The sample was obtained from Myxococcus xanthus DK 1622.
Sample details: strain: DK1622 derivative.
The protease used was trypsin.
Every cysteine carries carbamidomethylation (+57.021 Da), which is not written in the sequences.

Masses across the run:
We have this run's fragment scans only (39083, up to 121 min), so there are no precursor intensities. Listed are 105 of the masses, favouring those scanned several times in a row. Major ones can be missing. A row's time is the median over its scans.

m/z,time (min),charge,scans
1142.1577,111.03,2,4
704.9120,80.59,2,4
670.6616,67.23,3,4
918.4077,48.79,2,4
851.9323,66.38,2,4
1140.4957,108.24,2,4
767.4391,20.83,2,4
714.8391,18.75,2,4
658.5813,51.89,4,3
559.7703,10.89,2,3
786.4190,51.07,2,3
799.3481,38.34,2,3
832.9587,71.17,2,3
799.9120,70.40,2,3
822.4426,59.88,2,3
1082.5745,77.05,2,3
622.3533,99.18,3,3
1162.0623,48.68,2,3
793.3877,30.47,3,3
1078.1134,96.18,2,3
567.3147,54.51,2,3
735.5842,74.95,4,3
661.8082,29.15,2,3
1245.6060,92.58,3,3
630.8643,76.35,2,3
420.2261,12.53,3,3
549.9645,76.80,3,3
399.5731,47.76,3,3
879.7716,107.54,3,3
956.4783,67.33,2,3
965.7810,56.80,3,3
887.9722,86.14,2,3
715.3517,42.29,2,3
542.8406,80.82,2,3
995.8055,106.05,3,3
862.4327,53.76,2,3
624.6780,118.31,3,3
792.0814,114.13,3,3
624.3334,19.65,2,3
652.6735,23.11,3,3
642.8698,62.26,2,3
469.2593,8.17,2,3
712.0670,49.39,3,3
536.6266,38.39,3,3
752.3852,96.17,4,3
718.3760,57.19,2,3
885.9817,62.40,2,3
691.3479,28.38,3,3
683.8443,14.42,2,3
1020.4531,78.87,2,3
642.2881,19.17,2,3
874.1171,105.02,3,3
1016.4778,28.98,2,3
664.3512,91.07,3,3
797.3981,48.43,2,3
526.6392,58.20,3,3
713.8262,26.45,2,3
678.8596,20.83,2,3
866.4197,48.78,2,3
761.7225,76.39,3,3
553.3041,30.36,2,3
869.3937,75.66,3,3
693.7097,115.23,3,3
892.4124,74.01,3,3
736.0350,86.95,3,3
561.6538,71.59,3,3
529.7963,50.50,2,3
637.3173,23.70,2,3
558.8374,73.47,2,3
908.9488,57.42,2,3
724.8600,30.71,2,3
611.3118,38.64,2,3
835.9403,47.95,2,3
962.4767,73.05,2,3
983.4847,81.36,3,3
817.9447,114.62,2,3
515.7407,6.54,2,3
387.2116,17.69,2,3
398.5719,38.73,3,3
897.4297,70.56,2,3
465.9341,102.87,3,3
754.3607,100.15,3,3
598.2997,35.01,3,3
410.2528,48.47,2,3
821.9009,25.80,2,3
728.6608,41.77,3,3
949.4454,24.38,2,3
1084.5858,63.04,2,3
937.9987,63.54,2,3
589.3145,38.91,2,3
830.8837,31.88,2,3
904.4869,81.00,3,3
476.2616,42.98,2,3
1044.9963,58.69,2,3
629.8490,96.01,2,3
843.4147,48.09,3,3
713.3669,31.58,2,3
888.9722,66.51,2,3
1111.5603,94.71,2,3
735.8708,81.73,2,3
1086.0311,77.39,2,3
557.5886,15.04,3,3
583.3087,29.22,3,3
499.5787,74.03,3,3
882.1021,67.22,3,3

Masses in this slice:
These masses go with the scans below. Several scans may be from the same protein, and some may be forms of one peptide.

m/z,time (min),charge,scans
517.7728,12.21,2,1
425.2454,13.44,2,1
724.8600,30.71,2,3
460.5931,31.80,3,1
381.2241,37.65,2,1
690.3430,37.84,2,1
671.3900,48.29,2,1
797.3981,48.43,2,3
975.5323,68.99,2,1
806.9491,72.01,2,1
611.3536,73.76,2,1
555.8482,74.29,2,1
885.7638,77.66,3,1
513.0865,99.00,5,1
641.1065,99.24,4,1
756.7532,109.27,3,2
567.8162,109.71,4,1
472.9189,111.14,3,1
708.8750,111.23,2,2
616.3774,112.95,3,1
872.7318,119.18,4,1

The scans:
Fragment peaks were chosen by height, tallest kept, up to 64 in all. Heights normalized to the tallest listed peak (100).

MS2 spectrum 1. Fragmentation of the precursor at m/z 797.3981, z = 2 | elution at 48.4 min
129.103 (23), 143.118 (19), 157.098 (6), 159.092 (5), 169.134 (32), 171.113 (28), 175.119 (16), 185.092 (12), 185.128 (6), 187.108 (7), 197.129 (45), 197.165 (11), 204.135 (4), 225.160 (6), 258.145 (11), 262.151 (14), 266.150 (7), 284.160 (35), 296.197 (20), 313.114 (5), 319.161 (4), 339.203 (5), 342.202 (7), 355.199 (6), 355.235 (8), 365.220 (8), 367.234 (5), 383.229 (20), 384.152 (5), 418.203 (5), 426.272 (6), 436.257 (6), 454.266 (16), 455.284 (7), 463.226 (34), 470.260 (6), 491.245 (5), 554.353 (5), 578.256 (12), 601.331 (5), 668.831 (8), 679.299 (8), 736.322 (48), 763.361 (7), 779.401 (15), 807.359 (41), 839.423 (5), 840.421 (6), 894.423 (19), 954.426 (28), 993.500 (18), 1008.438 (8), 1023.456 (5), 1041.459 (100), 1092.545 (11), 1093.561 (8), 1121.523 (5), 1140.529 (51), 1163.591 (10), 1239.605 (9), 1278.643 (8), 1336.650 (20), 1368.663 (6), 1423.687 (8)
Identified fragments: nothing assigned
Leading candidate: unknown

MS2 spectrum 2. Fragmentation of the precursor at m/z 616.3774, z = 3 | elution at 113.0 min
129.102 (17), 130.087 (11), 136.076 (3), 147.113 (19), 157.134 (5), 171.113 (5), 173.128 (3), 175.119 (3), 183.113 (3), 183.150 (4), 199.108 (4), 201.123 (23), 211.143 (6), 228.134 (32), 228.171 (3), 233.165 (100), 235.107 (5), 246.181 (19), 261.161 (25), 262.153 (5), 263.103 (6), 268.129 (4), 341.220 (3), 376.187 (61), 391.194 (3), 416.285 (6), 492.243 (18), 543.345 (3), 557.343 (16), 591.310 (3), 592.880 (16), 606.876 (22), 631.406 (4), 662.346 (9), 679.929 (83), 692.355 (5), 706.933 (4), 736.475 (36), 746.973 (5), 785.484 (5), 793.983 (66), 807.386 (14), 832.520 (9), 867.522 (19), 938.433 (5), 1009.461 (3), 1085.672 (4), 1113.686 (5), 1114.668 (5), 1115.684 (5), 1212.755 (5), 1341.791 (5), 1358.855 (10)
Identified fragments:
- y1, 147.113
- y2, 246.181
- y4, 416.285
- y11++, 631.406
- y12, 1358.855
- y12++, 679.929
- y13++, 736.475
- y14++, 793.983
- y15++, 867.522
- b2, 261.161
- b3, 376.187
- y1-H2O, 129.102
- y1-NH3, 130.087
- y2-H2O, 228.171
- y14-NH3++, 785.484
- a2, 233.165
- internal LG, 171.113
- internal SL-CO, 173.128
- internal SL-H2O, 183.113
- internal LP-CO, 183.150
- internal PT, 199.108
- internal SL, 201.123
- internal LP, 211.143
- internal FD-CO, 235.107
- internal FD, 263.103
Leading candidate: LFDLPTSLRKFLGLVK
Assignment confidence: secure
Also possible: none in contention
Source protein: arsenite-transporting ATPase (MXAN_4041, Q1D553)

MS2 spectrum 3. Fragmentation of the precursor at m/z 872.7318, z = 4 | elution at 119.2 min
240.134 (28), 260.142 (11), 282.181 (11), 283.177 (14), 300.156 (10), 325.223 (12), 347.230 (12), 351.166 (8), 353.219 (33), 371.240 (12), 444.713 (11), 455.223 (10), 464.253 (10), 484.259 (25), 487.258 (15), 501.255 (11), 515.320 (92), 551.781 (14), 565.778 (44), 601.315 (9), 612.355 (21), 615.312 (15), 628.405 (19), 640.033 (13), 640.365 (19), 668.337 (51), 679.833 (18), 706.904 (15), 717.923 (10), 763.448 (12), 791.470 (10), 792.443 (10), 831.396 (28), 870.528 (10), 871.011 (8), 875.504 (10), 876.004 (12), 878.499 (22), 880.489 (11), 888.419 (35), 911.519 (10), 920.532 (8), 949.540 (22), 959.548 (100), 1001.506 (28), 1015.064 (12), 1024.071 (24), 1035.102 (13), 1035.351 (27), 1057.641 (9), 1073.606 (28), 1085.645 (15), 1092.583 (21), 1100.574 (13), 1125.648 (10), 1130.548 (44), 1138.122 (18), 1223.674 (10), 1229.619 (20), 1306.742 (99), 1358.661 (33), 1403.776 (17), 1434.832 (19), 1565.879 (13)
Identified fragments:
- y3, 347.230
- y5, 515.320
- y6, 628.405
- y7, 791.470
- y8, 878.499
- y9, 949.540
- y12, 1306.742
- y13, 1434.832
- y13++, 717.923
- y14, 1565.879
- y16++, 875.504
- y18++, 959.548
- y18+++, 640.033
- y19++, 1024.071
- y20++, 1073.606
- y21++, 1138.122
- y32+++, 1092.583
- b10, 880.489
- b12, 1100.574
- y19-H2O++, 1015.064
- internal PAA, 240.134
- internal MK, 260.142
- internal LPA, 282.181
- internal PGK, 283.177
- internal GLE, 300.156
- internal PAAL, 353.219
- internal PGKGD, 455.223
- internal PAALM, 484.259
- internal PAALMK, 612.355
- y18+++ isotope, 640.365
- y16++ isotope, 876.004
Leading candidate: LVPGKGDGGVYGLEVEPAALMKPFLASYLPALSK
Assignment confidence: secure
Also possible: none in contention
Source protein: arsenite-transporting ATPase (MXAN_4041, Q1D553)

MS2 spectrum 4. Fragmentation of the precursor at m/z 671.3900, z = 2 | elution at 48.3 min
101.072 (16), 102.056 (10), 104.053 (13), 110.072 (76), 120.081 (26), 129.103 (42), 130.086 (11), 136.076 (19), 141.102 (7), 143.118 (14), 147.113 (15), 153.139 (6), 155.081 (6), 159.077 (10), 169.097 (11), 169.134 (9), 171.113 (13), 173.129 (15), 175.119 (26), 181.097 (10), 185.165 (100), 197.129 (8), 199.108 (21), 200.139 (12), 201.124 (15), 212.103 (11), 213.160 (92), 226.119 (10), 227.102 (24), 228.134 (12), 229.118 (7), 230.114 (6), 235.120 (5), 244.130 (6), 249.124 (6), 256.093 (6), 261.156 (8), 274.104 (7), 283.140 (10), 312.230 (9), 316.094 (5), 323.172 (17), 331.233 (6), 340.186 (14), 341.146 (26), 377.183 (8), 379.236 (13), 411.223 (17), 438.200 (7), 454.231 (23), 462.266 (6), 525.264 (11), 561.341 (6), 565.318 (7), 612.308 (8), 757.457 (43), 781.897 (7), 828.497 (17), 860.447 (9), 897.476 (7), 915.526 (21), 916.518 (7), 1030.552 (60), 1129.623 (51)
Identified fragments:
- y1, 175.119
- y4, 462.266
- y5, 561.341
- y7, 757.457
- y7++, 379.236
- y8, 828.497
- y9, 915.526
- y10, 1030.552
- y11, 1129.623
- y11++, 565.318
- b2, 213.160
- b3, 312.230
- a2, 185.165
- internal AP-CO, 141.102
- internal SA, 159.077
- internal AP, 169.097
- internal PV-CO, 169.134
- internal VT-CO, 173.129
- internal PV, 197.129
- internal VT, 201.124
- internal DSA-H2O, 256.093
- internal DSA, 274.104
Leading candidate: IVVDSAPVVTSVR
Assignment confidence: secure
Also possible: none in contention
Source protein: arsenite-transporting ATPase (MXAN_4041, Q1D553)

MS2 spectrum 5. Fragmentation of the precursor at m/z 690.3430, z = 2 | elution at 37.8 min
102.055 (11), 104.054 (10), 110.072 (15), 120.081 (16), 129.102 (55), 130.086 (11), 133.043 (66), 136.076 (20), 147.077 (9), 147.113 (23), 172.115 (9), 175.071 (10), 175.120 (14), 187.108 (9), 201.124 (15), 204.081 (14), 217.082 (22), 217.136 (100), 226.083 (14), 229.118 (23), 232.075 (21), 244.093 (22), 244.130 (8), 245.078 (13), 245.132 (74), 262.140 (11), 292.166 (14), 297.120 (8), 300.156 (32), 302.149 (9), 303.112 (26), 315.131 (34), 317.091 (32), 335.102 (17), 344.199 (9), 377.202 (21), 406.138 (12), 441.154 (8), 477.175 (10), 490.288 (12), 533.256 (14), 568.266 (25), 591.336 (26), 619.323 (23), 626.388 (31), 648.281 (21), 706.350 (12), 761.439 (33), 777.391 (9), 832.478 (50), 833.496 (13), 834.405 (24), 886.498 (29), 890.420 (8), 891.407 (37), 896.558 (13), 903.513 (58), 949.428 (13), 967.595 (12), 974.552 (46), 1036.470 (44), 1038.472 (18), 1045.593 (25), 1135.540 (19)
Identified fragments:
- y1, 147.113
- y3, 377.202
- y4, 490.288
- y5, 591.336
- y7, 761.439
- y8, 832.478
- y9, 903.513
- y10, 974.552
- y11, 1045.593
- b2, 175.071
- b3, 335.102
- b4, 406.138
- b5, 477.175
- y1-H2O, 129.102
- y1-NH3, 130.086
- b3-H2O, 317.091
- a2, 147.077
- internal CAA, 303.112
- E immonium, 102.055
- C(cam) immonium, 133.043
Leading candidate: SSCAAAAAVTLTEK
Assignment confidence: secure
Also possible: none in contention
Source protein: arsenite-transporting ATPase (MXAN_4041, Q1D553)

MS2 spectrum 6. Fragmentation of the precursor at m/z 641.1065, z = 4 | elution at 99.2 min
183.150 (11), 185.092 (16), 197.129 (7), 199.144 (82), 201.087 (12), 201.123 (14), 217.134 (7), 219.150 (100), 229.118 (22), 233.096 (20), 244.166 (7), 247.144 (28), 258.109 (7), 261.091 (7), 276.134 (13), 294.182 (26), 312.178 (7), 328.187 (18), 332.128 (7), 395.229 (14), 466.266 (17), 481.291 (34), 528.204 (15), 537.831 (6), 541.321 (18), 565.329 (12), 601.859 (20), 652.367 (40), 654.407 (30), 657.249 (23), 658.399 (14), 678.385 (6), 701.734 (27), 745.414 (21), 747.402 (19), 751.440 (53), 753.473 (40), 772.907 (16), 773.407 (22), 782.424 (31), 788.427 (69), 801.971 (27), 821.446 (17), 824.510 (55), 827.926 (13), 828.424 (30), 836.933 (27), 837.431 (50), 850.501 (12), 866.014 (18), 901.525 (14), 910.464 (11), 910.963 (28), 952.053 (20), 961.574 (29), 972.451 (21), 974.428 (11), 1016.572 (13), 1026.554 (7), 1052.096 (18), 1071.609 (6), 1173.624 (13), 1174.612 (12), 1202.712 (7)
Identified fragments:
- y2, 312.178
- y4, 541.321
- y5, 654.407
- y6, 753.473
- y7, 824.510
- y8, 961.574
- y8++, 481.291
- y9++, 537.831
- y11, 1202.712
- y11++, 601.859
- y12++, 658.399
- y13++, 751.440
- y14++, 801.971
- y15++, 866.014
- y16++, 901.525
- y17++, 952.053
- y18++, 1016.572
- y19++, 1052.096
- y19+++, 701.734
- y20+++, 745.414
- y21+++, 788.427
- y22+++, 821.446
- b2, 199.144
- b3, 328.187
- y21-NH3++, 1173.624
- internal AE, 201.087
- internal VE-CO, 201.123
- internal VE, 229.118
- internal EM-CO, 233.096
- internal EM, 261.091
- internal EMA, 332.128
Leading candidate: VVEMAETAKTWLGALHAVLTKHR
Assignment confidence: secure
Also possible: none in contention
Source protein: arsenite-transporting ATPase (MXAN_4041, Q1D553)

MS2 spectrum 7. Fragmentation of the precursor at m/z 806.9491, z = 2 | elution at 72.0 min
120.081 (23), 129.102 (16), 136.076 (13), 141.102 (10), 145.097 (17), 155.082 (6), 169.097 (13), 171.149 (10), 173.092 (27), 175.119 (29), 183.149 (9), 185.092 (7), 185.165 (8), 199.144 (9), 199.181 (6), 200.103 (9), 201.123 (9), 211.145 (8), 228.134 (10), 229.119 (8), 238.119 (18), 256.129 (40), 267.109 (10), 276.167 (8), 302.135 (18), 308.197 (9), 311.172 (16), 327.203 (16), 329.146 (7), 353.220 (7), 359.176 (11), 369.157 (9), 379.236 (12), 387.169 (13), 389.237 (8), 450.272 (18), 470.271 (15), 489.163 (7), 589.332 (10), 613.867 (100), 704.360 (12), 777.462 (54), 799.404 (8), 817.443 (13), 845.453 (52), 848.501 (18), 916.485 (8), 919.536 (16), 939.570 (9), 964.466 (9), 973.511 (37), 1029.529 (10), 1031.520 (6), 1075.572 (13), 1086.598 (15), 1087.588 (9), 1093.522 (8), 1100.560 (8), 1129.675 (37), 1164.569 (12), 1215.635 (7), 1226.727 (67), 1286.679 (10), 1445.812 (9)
Identified fragments:
- y1, 175.119
- y2, 276.167
- y4, 470.271
- y7, 777.462
- y8, 848.501
- y9, 919.536
- y11, 1129.675
- y12, 1226.727
- y12++, 613.867
- b2, 169.097
- b3, 256.129
- b4, 387.169
- b3-H2O, 238.119
- b4-H2O, 369.157
- a2, 141.102
- a3, 228.134
- a4, 359.176
- internal PI-CO, 183.149
- internal PS, 185.092
- internal PI, 211.145
- internal PPI, 308.197
- internal PIAA, 353.220
- internal PPIA, 379.236
- internal PPIAA, 450.272
Leading candidate: APSMPPIAAPPLPPTR
Assignment confidence: secure
Also possible: none in contention
Source protein: arsenite-transporting ATPase (MXAN_4041, Q1D553)

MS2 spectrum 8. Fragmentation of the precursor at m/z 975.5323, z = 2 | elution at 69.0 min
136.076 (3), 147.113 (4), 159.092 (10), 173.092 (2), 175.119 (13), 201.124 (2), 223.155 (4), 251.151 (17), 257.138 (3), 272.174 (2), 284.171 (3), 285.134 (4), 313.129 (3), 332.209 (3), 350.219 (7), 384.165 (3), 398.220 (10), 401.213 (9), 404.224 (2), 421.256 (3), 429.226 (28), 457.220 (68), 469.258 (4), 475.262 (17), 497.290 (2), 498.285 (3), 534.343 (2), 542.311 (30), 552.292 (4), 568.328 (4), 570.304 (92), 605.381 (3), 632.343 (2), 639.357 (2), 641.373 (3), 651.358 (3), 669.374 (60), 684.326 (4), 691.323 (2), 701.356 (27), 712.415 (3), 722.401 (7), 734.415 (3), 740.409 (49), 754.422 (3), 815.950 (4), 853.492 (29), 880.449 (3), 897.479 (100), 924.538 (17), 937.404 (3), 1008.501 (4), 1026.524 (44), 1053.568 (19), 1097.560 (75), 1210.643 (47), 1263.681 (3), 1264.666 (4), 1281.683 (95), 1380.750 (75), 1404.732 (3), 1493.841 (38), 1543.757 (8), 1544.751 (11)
Identified fragments:
- y1, 175.119
- y3, 404.224
- y4, 475.262
- y6, 701.356
- y8, 897.479
- y9, 1026.524
- y10, 1097.560
- y11, 1210.643
- y12, 1281.683
- y13, 1380.750
- y14, 1493.841
- y15++, 815.950
- b2, 173.092
- b4, 457.220
- b5, 570.304
- b6, 669.374
- b7, 740.409
- b8, 853.492
- b9, 924.538
- b10, 1053.568
- y6-NH3, 684.326
- y8-NH3, 880.449
- y12-H2O, 1263.681
- y12-NH3, 1264.666
- y12-H2O++, 632.343
- b5-H2O, 552.292
- b6-H2O, 651.358
- b7-H2O, 722.401
- a4, 429.226
- a5, 542.311
- a6, 641.373
- a7, 712.415
- internal HL-CO, 223.155
- internal HL, 251.151
- internal FH-CO, 257.138
- internal FH, 285.134
- internal HLV, 350.219
- internal FHL, 398.220
- internal HLVA, 421.256
- internal AFHL, 469.258
- internal FHLV, 497.290
Leading candidate: TAFHLVALAEPVPEAQTR
Assignment confidence: probable
Also possible: none in contention
Source protein: arsenite-transporting ATPase (MXAN_4041, Q1D553)

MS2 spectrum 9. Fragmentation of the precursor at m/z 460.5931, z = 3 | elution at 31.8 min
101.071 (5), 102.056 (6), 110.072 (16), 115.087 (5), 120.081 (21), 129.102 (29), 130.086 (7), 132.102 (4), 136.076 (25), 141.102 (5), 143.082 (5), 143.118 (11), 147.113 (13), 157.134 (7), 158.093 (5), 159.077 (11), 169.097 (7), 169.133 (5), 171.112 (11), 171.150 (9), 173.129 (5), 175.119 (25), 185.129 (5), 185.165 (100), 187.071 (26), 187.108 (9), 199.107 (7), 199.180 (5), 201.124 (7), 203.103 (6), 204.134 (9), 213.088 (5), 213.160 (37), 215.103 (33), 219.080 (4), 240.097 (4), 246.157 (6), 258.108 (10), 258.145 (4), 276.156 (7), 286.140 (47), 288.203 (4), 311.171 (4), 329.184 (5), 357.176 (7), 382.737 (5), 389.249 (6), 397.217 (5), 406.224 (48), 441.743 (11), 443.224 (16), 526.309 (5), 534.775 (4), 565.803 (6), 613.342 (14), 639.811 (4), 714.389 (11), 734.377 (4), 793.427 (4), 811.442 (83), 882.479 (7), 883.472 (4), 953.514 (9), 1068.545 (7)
Identified fragments:
- y1, 175.119
- y2, 288.203
- y3, 389.249
- y4, 526.309
- y5, 613.342
- y6, 714.389
- y7, 811.442
- y7++, 406.224
- y8, 882.479
- y8++, 441.743
- y9, 953.514
- y10, 1068.545
- y10++, 534.775
- b2, 213.160
- y1-NH3, 158.093
- y7-H2O, 793.427
- y7-H2O++, 397.217
- a2, 185.165
- internal AA-CO, 115.087
- internal AP-CO, 141.102
- internal AA, 143.082
- internal DA-CO, 159.077
- internal AP, 169.097
- internal PT-CO, 171.112
- internal DA, 187.071
- internal VD-CO, 187.108
- internal PT, 199.107
- internal VD, 215.103
- internal DAA, 258.108
- internal VDA, 286.140
- internal VDAA, 357.176
- H immonium, 110.072
Leading candidate: IVVDAAPTSHTLR
Assignment confidence: secure
Also possible: none in contention
Source protein: arsenite-transporting ATPase (MXAN_4041, Q1D553)

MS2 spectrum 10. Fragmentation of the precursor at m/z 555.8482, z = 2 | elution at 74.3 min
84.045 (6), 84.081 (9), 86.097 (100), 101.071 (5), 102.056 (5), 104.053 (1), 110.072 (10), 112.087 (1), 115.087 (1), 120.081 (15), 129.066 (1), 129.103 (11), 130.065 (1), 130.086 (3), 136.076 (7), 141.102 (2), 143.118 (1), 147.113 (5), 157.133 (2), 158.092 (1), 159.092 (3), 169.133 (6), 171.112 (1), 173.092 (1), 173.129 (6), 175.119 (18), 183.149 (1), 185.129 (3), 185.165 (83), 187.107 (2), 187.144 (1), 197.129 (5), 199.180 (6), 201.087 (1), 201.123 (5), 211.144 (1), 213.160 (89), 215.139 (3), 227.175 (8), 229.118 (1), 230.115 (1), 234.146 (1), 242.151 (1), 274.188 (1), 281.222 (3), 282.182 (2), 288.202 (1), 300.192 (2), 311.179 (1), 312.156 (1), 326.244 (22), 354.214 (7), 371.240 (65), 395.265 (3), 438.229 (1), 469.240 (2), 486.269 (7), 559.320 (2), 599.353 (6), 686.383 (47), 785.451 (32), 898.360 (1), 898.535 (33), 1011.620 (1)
Identified fragments:
- y1, 175.119
- y2, 274.188
- y3, 371.240
- y4, 486.269
- y5, 599.353
- y6, 686.383
- y7, 785.451
- y8, 898.535
- y9, 1011.620
- b2, 213.160
- b3, 326.244
- y1-NH3, 158.092
- y3-NH3, 354.214
- y4-NH3, 469.240
- a2, 185.165
- internal PV-CO, 169.133
- internal SL-CO, 173.129
- internal VS, 187.107
- internal PV, 197.129
- internal LL-CO, 199.180
- internal SL, 201.123
- internal LL, 227.175
- internal LD, 229.118
- internal LVS-H2O, 282.182
- internal LVS, 300.192
- internal DPV, 312.156
- L/I immonium, 86.097
- R-NH3 immonium, 112.087
Leading candidate: VLLVSLDPVR
Assignment confidence: secure
Also possible: none in contention
Source protein: arsenite-transporting ATPase (MXAN_4041, Q1D553)

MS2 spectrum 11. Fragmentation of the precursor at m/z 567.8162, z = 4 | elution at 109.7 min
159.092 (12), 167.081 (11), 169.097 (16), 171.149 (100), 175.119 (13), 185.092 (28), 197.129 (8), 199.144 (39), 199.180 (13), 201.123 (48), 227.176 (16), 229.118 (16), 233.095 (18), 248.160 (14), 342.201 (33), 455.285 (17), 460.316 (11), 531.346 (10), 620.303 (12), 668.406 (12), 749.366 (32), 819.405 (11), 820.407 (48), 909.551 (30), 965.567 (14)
Compared with scan 6, this peptide measures about 293.16 Da lighter. Recurring here: scan 6's b2. Shifted by that mass: that scan's y4 to 248.160 (y2 here), y6 to 460.316 (y4 here), y7 to 531.346 (y5 here), y8 to 668.406 (y6 here), y11 to 909.551 (y9 here).
Identified fragments:
- y2, 248.160
- y4, 460.316
- y5, 531.346
- y6, 668.406
- y9, 909.551
- y9++, 455.285
- b2, 199.144
- a2, 171.149
- internal VE-CO, 201.123
- internal VE, 229.118
- W immonium, 159.092
Leading candidate: VVEMAETAKTWLGALHAVLTK
Assignment confidence: probable
Also possible: none in contention
Source protein: arsenite-transporting ATPase (MXAN_4041, Q1D553)

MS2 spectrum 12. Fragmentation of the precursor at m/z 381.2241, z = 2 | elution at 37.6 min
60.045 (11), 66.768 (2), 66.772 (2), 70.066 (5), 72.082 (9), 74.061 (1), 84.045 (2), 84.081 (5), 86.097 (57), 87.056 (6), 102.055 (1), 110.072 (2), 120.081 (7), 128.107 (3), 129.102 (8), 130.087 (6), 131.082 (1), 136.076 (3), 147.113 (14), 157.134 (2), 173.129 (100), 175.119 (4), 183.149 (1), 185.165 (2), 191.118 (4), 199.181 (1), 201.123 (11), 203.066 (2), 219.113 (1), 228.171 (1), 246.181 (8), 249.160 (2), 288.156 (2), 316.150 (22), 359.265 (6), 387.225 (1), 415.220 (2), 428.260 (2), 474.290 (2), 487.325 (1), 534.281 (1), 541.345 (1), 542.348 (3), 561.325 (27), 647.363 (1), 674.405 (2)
Identified fragments:
- y1, 147.113
- y2, 246.181
- y3, 359.265
- y4, 474.290
- y5, 561.325
- y6, 674.405
- b2, 201.123
- b3, 288.156
- y1-H2O, 129.102
- y1-NH3, 130.087
- y2-H2O, 228.171
- a1, 60.045
- a2, 173.129
- internal SD, 203.066
- internal LSD, 316.150
- internal SDLV, 415.220
- V immonium, 72.082
- K-NH3 immonium, 84.081
- L/I immonium, 86.097
Leading candidate: SLSDLVK
Assignment confidence: secure
Also possible: none in contention
Source protein: arsenite-transporting ATPase (MXAN_4041, Q1D553)

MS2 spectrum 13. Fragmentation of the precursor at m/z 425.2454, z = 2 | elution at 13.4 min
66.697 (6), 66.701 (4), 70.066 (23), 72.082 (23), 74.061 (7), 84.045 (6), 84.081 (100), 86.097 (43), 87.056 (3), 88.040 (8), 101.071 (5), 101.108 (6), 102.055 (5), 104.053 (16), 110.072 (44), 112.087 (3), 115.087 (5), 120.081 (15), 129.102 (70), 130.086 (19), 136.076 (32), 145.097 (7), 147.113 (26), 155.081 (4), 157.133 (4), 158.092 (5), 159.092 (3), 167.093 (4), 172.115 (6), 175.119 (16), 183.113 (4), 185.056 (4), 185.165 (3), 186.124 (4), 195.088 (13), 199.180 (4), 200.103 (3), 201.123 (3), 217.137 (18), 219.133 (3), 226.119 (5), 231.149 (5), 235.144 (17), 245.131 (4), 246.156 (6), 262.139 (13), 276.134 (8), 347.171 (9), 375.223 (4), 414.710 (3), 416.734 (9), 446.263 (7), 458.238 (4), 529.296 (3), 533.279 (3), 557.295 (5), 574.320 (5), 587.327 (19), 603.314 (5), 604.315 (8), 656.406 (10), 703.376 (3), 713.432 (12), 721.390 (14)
Identified fragments:
- y1, 147.113
- y2, 262.139
- y3, 375.223
- y4, 446.263
- y5, 574.320
- y6, 721.390
- b6, 703.376
- y1-H2O, 129.102
- y1-NH3, 130.086
- y5-NH3, 557.295
- b4-NH3, 458.238
- a1, 101.108
- precursor-NH3++, 416.734
- internal FQA, 347.171
- Q-NH3 immonium, 84.045
- K-NH3 immonium, 84.081
- L/I immonium, 86.097
- D immonium, 88.040
- Q immonium, 101.071
- F immonium, 120.081
Leading candidate: KFQALDK
Assignment confidence: secure
Also possible: none in contention
Source protein: arsenite-transporting ATPase (MXAN_4041, Q1D553)

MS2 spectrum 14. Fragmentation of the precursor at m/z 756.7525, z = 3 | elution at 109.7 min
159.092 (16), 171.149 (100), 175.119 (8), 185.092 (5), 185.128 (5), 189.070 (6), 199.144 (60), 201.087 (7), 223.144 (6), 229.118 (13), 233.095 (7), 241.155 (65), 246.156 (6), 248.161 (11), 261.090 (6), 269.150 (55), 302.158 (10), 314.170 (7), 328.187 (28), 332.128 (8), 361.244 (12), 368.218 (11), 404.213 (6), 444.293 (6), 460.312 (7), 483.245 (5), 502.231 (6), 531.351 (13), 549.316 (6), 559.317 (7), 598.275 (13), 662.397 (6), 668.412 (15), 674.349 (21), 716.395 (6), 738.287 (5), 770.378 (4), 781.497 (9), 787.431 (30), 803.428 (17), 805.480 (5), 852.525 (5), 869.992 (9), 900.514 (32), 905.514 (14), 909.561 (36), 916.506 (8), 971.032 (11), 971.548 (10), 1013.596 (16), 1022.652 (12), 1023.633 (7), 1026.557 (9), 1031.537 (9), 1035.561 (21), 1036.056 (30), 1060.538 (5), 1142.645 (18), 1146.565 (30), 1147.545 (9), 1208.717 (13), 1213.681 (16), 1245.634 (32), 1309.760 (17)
The same neutral mass as scan 11, in a different charge state and at about the same time. Recurring here: that scan's b2, y2, y4, y5, y6 and y9.
Identified fragments:
- y2, 248.161
- y3, 361.244
- y4, 460.312
- y5, 531.351
- y6, 668.412
- y7, 781.497
- y8, 852.525
- y9, 909.561
- y10, 1022.652
- y11, 1208.717
- y12, 1309.760
- y15++, 805.480
- y16++, 869.992
- y17++, 905.514
- y18++, 971.032
- y19++, 1035.561
- b2, 199.144
- b3, 328.187
- b10, 1060.538
- y19-H2O++, 1026.557
- a2, 171.149
- internal AL, 185.128
- internal AE, 201.087
- internal VE, 229.118
- internal EM-CO, 233.095
- internal EM, 261.090
- internal EMA, 332.128
- W immonium, 159.092
- y19++ isotope, 1036.056
Leading candidate: VVEMAETAKTWLGALHAVLTK
Assignment confidence: secure
Also possible: none in contention
Source protein: arsenite-transporting ATPase (MXAN_4041, Q1D553)

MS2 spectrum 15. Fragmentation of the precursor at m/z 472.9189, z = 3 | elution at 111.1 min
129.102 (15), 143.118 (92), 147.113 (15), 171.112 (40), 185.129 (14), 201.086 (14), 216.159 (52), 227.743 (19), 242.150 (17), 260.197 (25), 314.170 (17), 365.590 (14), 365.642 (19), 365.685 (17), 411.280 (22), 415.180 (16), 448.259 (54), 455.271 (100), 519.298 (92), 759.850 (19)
Identified fragments:
- y1, 147.113
- y2, 260.197
- y4, 448.259
- y5, 519.298
- b2, 171.112
- b3, 242.150
- y1-H2O, 129.102
- a2, 143.118
- internal LA, 185.129
- internal AE, 201.086
- internal LAE, 314.170
- internal LADD, 415.180
Leading candidate: GLAELADDIAGMIK
Assignment confidence: probable
Also possible: none in contention
Source protein: arsenite-transporting ATPase (MXAN_4041, Q1D553)

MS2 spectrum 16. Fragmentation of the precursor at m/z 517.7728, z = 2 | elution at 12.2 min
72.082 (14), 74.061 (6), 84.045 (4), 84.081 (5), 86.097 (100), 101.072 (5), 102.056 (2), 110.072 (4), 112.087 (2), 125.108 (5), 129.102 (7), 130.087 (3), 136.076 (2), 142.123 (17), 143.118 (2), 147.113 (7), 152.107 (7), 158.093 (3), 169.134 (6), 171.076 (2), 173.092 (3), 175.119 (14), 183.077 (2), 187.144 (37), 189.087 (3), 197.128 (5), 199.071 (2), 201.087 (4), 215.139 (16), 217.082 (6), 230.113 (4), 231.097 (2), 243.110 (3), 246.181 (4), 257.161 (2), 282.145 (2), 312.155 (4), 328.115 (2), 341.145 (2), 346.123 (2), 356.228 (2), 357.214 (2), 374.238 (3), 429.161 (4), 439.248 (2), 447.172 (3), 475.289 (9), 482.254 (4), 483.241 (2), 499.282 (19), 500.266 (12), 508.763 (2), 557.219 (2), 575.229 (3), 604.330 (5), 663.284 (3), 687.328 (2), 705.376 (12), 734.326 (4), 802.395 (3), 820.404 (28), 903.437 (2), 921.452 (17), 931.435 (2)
Identified fragments:
- y1, 147.113
- y2, 246.181
- y3, 374.238
- y4, 475.289
- y5, 604.330
- y6, 705.376
- y7, 820.404
- y8, 921.452
- b2, 215.139
- y1-H2O, 129.102
- y1-NH3, 130.087
- y3-H2O, 356.228
- y3-NH3, 357.214
- y7-H2O, 802.395
- y8-H2O, 903.437
- b2-H2O, 197.128
- b3-H2O, 312.155
- a2, 187.144
- precursor-H2O++, 508.763
- internal TD-CO, 189.087
- internal TD-H2O, 199.071
- internal TD, 217.082
- internal TQ, 230.113
- internal TE, 231.097
- internal DTE-H2O, 328.115
- internal DTE, 346.123
- internal TDTE, 447.172
- V immonium, 72.082
- T immonium, 74.061
- E-H2O immonium, 84.045
- K-NH3 immonium, 84.081
- L/I immonium, 86.097
- Q immonium, 101.072
- E immonium, 102.056
Leading candidate: LTDTETQVK
Assignment confidence: secure
Also possible: none in contention
Source protein: arsenite-transporting ATPase (MXAN_4041, Q1D553)

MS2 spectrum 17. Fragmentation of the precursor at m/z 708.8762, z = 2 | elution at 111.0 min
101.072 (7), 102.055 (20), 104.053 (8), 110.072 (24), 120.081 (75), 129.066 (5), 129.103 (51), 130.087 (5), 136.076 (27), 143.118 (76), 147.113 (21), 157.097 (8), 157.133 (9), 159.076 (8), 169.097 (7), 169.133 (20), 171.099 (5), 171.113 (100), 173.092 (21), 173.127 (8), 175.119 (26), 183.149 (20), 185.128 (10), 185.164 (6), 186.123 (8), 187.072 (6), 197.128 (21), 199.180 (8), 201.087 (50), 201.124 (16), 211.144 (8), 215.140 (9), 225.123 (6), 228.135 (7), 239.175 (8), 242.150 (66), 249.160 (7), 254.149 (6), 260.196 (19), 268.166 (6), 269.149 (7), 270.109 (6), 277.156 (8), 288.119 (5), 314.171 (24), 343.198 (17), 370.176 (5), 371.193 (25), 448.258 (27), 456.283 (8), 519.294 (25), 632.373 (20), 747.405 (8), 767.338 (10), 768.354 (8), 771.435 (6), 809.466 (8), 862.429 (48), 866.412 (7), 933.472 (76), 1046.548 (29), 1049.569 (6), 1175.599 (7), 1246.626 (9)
The same neutral mass as scan 15, in a different charge state and at about the same time. Shared peaks include that scan's b2, b3, y1, y2, y4 and y5.
Identified fragments:
- y1, 147.113
- y2, 260.196
- y4, 448.258
- y5, 519.294
- y6, 632.373
- y7, 747.405
- y8, 862.429
- y9, 933.472
- y10, 1046.548
- y11, 1175.599
- y12, 1246.626
- b2, 171.113
- b3, 242.150
- b4, 371.193
- y1-H2O, 129.103
- y1-NH3, 130.087
- a2, 143.118
- a4, 343.198
- internal AG-CO, 101.072
- internal AG, 129.066
- internal LA-CO, 157.133
- internal AD-CO, 159.076
- internal AE-CO, 173.092
- internal LA, 185.128
- internal AD, 187.072
- internal AE, 201.087
- internal LAE, 314.171
- E immonium, 102.055
- M immonium, 104.053
Leading candidate: GLAELADDIAGMIK
Assignment confidence: secure
Also possible: none in contention
Source protein: arsenite-transporting ATPase (MXAN_4041, Q1D553)

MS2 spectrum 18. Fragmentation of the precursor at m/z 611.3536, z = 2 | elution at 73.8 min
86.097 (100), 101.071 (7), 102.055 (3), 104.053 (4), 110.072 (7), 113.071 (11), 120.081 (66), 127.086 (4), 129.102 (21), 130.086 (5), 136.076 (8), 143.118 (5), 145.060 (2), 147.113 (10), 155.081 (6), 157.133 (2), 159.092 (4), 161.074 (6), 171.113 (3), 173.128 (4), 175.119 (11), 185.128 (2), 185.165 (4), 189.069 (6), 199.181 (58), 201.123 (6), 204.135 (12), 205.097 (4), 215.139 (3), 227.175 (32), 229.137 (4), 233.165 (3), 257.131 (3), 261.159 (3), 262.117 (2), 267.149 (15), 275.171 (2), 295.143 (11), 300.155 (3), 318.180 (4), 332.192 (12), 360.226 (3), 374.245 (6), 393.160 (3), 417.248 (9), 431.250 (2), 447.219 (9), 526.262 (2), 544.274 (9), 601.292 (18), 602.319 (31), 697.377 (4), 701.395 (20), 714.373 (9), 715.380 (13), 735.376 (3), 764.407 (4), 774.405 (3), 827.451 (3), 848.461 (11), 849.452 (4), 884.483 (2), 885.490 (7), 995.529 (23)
Identified fragments:
- y1, 147.113
- y2, 204.135
- y4, 360.226
- y5, 417.248
- y7, 602.319
- y8, 701.395
- y9, 848.461
- y10, 995.529
- b2, 227.175
- b3, 374.245
- y1-H2O, 129.102
- y1-NH3, 130.086
- a2, 199.181
- internal IF-CO, 233.165
- internal IF, 261.159
- internal FF-CO, 267.149
- internal FF, 295.143
- L/I immonium, 86.097
- Q immonium, 101.071
- F immonium, 120.081
Leading candidate: LIFFVGQGGVGK
Assignment confidence: secure
Also possible: none in contention
Source protein: arsenite-transporting ATPase (MXAN_4041, Q1D553)

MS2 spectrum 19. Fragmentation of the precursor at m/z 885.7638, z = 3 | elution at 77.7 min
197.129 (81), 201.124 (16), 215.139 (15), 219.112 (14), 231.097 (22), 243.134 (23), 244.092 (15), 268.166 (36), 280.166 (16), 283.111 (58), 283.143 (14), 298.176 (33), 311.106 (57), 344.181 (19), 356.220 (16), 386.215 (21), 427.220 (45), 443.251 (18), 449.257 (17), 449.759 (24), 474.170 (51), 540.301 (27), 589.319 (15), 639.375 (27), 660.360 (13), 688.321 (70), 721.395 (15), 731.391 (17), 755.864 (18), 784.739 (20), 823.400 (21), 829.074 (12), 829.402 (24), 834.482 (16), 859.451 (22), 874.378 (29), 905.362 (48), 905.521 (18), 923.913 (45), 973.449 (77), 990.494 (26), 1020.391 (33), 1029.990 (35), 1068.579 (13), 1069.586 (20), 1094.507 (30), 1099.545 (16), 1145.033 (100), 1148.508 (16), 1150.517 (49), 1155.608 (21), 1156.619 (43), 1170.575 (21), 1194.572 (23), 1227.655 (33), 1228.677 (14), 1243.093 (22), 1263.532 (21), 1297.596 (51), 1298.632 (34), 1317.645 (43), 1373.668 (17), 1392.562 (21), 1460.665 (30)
Identified fragments:
- y6, 688.321
- y9, 1020.391
- y11, 1263.532
- y12, 1392.562
- y15++, 874.378
- y16++, 923.913
- y17++, 973.449
- y18++, 1029.990
- y19++, 1094.507
- y20++, 1145.033
- y21++, 1194.572
- y22++, 1243.093
- b3, 268.166
- internal PVT-H2O, 280.166
- internal PVT, 298.176
- internal TEI, 344.181
- internal PVTE, 427.220
- internal VTEI, 443.251
- internal PVTEI, 540.301
- internal PVTEIV, 639.375
Leading candidate: GLPVTEIVVNQIEDKDGCPACQGR
Assignment confidence: secure
Also possible: none in contention
Source protein: arsenite-transporting ATPase (MXAN_4041, Q1D553)

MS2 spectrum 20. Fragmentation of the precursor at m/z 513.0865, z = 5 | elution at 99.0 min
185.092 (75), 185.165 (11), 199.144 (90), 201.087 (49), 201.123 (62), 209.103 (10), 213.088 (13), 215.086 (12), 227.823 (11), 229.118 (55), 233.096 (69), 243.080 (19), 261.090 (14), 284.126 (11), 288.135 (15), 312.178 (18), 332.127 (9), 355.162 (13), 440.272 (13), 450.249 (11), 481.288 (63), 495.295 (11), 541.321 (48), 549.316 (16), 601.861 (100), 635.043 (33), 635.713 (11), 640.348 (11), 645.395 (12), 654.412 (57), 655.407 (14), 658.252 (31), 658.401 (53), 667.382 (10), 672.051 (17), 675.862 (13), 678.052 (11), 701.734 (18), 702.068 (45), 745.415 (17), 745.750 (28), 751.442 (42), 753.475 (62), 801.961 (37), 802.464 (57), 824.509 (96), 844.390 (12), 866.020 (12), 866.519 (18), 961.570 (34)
The same neutral mass as scan 6, at another charge and at about the same time. Shared peaks include that scan's y8++, y11++, y12++, y13++, y14++, y15++, y19+++ and y20+++.
Identified fragments:
- y2, 312.178
- y3, 440.272
- y4, 541.321
- y5, 654.412
- y6, 753.475
- y7, 824.509
- y8, 961.570
- y8++, 481.288
- y11++, 601.861
- y12++, 658.401
- y13++, 751.442
- y14++, 801.961
- y15++, 866.020
- y17+++, 635.043
- y18+++, 678.052
- y19+++, 701.734
- y20+++, 745.415
- b2, 199.144
- internal AE, 201.087
- internal VE-CO, 201.123
- internal HA, 209.103
- internal VE, 229.118
- internal EM-CO, 233.096
- internal EM-H2O, 243.080
- internal EM, 261.090
- internal TW, 288.135
- internal EMA, 332.127
- y20+++ isotope, 745.750
- y14++ isotope, 802.464
- y15++ isotope, 866.519
Leading candidate: VVEMAETAKTWLGALHAVLTKHR
Assignment confidence: secure
Also possible: none in contention
Source protein: arsenite-transporting ATPase (MXAN_4041, Q1D553)

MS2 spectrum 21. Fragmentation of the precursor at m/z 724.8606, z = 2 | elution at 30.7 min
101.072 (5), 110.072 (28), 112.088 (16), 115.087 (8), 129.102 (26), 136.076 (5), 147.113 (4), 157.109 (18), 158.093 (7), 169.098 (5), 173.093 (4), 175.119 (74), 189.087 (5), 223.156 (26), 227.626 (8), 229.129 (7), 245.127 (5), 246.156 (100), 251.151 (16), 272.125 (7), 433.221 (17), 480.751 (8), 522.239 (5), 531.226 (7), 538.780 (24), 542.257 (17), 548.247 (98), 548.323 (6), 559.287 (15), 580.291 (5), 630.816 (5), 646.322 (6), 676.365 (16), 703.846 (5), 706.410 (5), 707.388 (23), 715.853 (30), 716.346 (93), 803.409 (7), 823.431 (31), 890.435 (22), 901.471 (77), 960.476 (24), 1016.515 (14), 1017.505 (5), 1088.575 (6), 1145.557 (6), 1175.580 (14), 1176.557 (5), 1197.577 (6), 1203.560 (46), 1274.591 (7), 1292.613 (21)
Identified fragments:
- y1, 175.119
- y2, 246.156
- y5, 559.287
- y6, 646.322
- y9, 901.471
- y10, 1016.515
- y11, 1145.557
- y12, 1292.613
- b3, 433.221
- b4, 548.247
- b7, 803.409
- b8, 890.435
- b11, 1203.560
- b12, 1274.591
- y1-H2O, 157.109
- y1-NH3, 158.093
- y2-NH3, 229.129
- y5-NH3, 542.257
- b4-NH3, 531.226
- precursor-H2O++, 715.853
- precursor-NH3++, 716.346
- internal SPS, 272.125
- R-NH3 immonium, 112.088
Leading candidate: RFEDALASPSEAR
Assignment confidence: secure
Also possible: none in contention
Source protein: arsenite-transporting ATPase (MXAN_4041, Q1D553)

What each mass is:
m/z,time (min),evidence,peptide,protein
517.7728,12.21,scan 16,LTDTETQVK,arsenite-transporting ATPase (Q1D553)
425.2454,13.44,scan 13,KFQALDK,arsenite-transporting ATPase (Q1D553)
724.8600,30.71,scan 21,RFEDALASPSEAR,arsenite-transporting ATPase (Q1D553)
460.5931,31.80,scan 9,IVVDAAPTSHTLR,arsenite-transporting ATPase (Q1D553)
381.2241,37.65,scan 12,SLSDLVK,arsenite-transporting ATPase (Q1D553)
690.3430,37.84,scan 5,SSCAAAAAVTLTEK,arsenite-transporting ATPase (Q1D553)
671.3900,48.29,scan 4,IVVDSAPVVTSVR,arsenite-transporting ATPase (Q1D553)
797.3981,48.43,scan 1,unlabelled,-
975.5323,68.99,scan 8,TAFHLVALAEPVPEAQTR,arsenite-transporting ATPase (Q1D553)
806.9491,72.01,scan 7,APSMPPIAAPPLPPTR,arsenite-transporting ATPase (Q1D553)
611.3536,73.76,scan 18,LIFFVGQGGVGK,arsenite-transporting ATPase (Q1D553)
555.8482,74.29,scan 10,VLLVSLDPVR,arsenite-transporting ATPase (Q1D553)
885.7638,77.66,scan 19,GLPVTEIVVNQIEDKDGCPACQGR,arsenite-transporting ATPase (Q1D553)
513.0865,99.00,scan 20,VVEMAETAKTWLGALHAVLTKHR,arsenite-transporting ATPase (Q1D553)
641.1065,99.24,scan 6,VVEMAETAKTWLGALHAVLTKHR,arsenite-transporting ATPase (Q1D553)
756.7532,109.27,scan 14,VVEMAETAKTWLGALHAVLTK,arsenite-transporting ATPase (Q1D553)
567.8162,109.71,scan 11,VVEMAETAKTWLGALHAVLTK,arsenite-transporting ATPase (Q1D553)
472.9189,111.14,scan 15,GLAELADDIAGMIK,arsenite-transporting ATPase (Q1D553)
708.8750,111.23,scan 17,GLAELADDIAGMIK,arsenite-transporting ATPase (Q1D553)
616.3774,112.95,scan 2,LFDLPTSLRKFLGLVK,arsenite-transporting ATPase (Q1D553)
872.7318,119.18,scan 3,LVPGKGDGGVYGLEVEPAALMKPFLASYLPALSK,arsenite-transporting ATPase (Q1D553)

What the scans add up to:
- Scans 2, 3, 4, 5, 6, 7, 8, 9, 10, 11, 12, 13, 14, 15, 16, 17, 18, 19, 20 and 21: 17 peptides of arsenite-transporting ATPase (MXAN_4041, Q1D553). These scans cover residues 38-54, 64-97, 142-170, 216-233, 243-266, 276-282, 332-373, 396-404, 484-519, 522-535 and 539-551 of its 655 residues.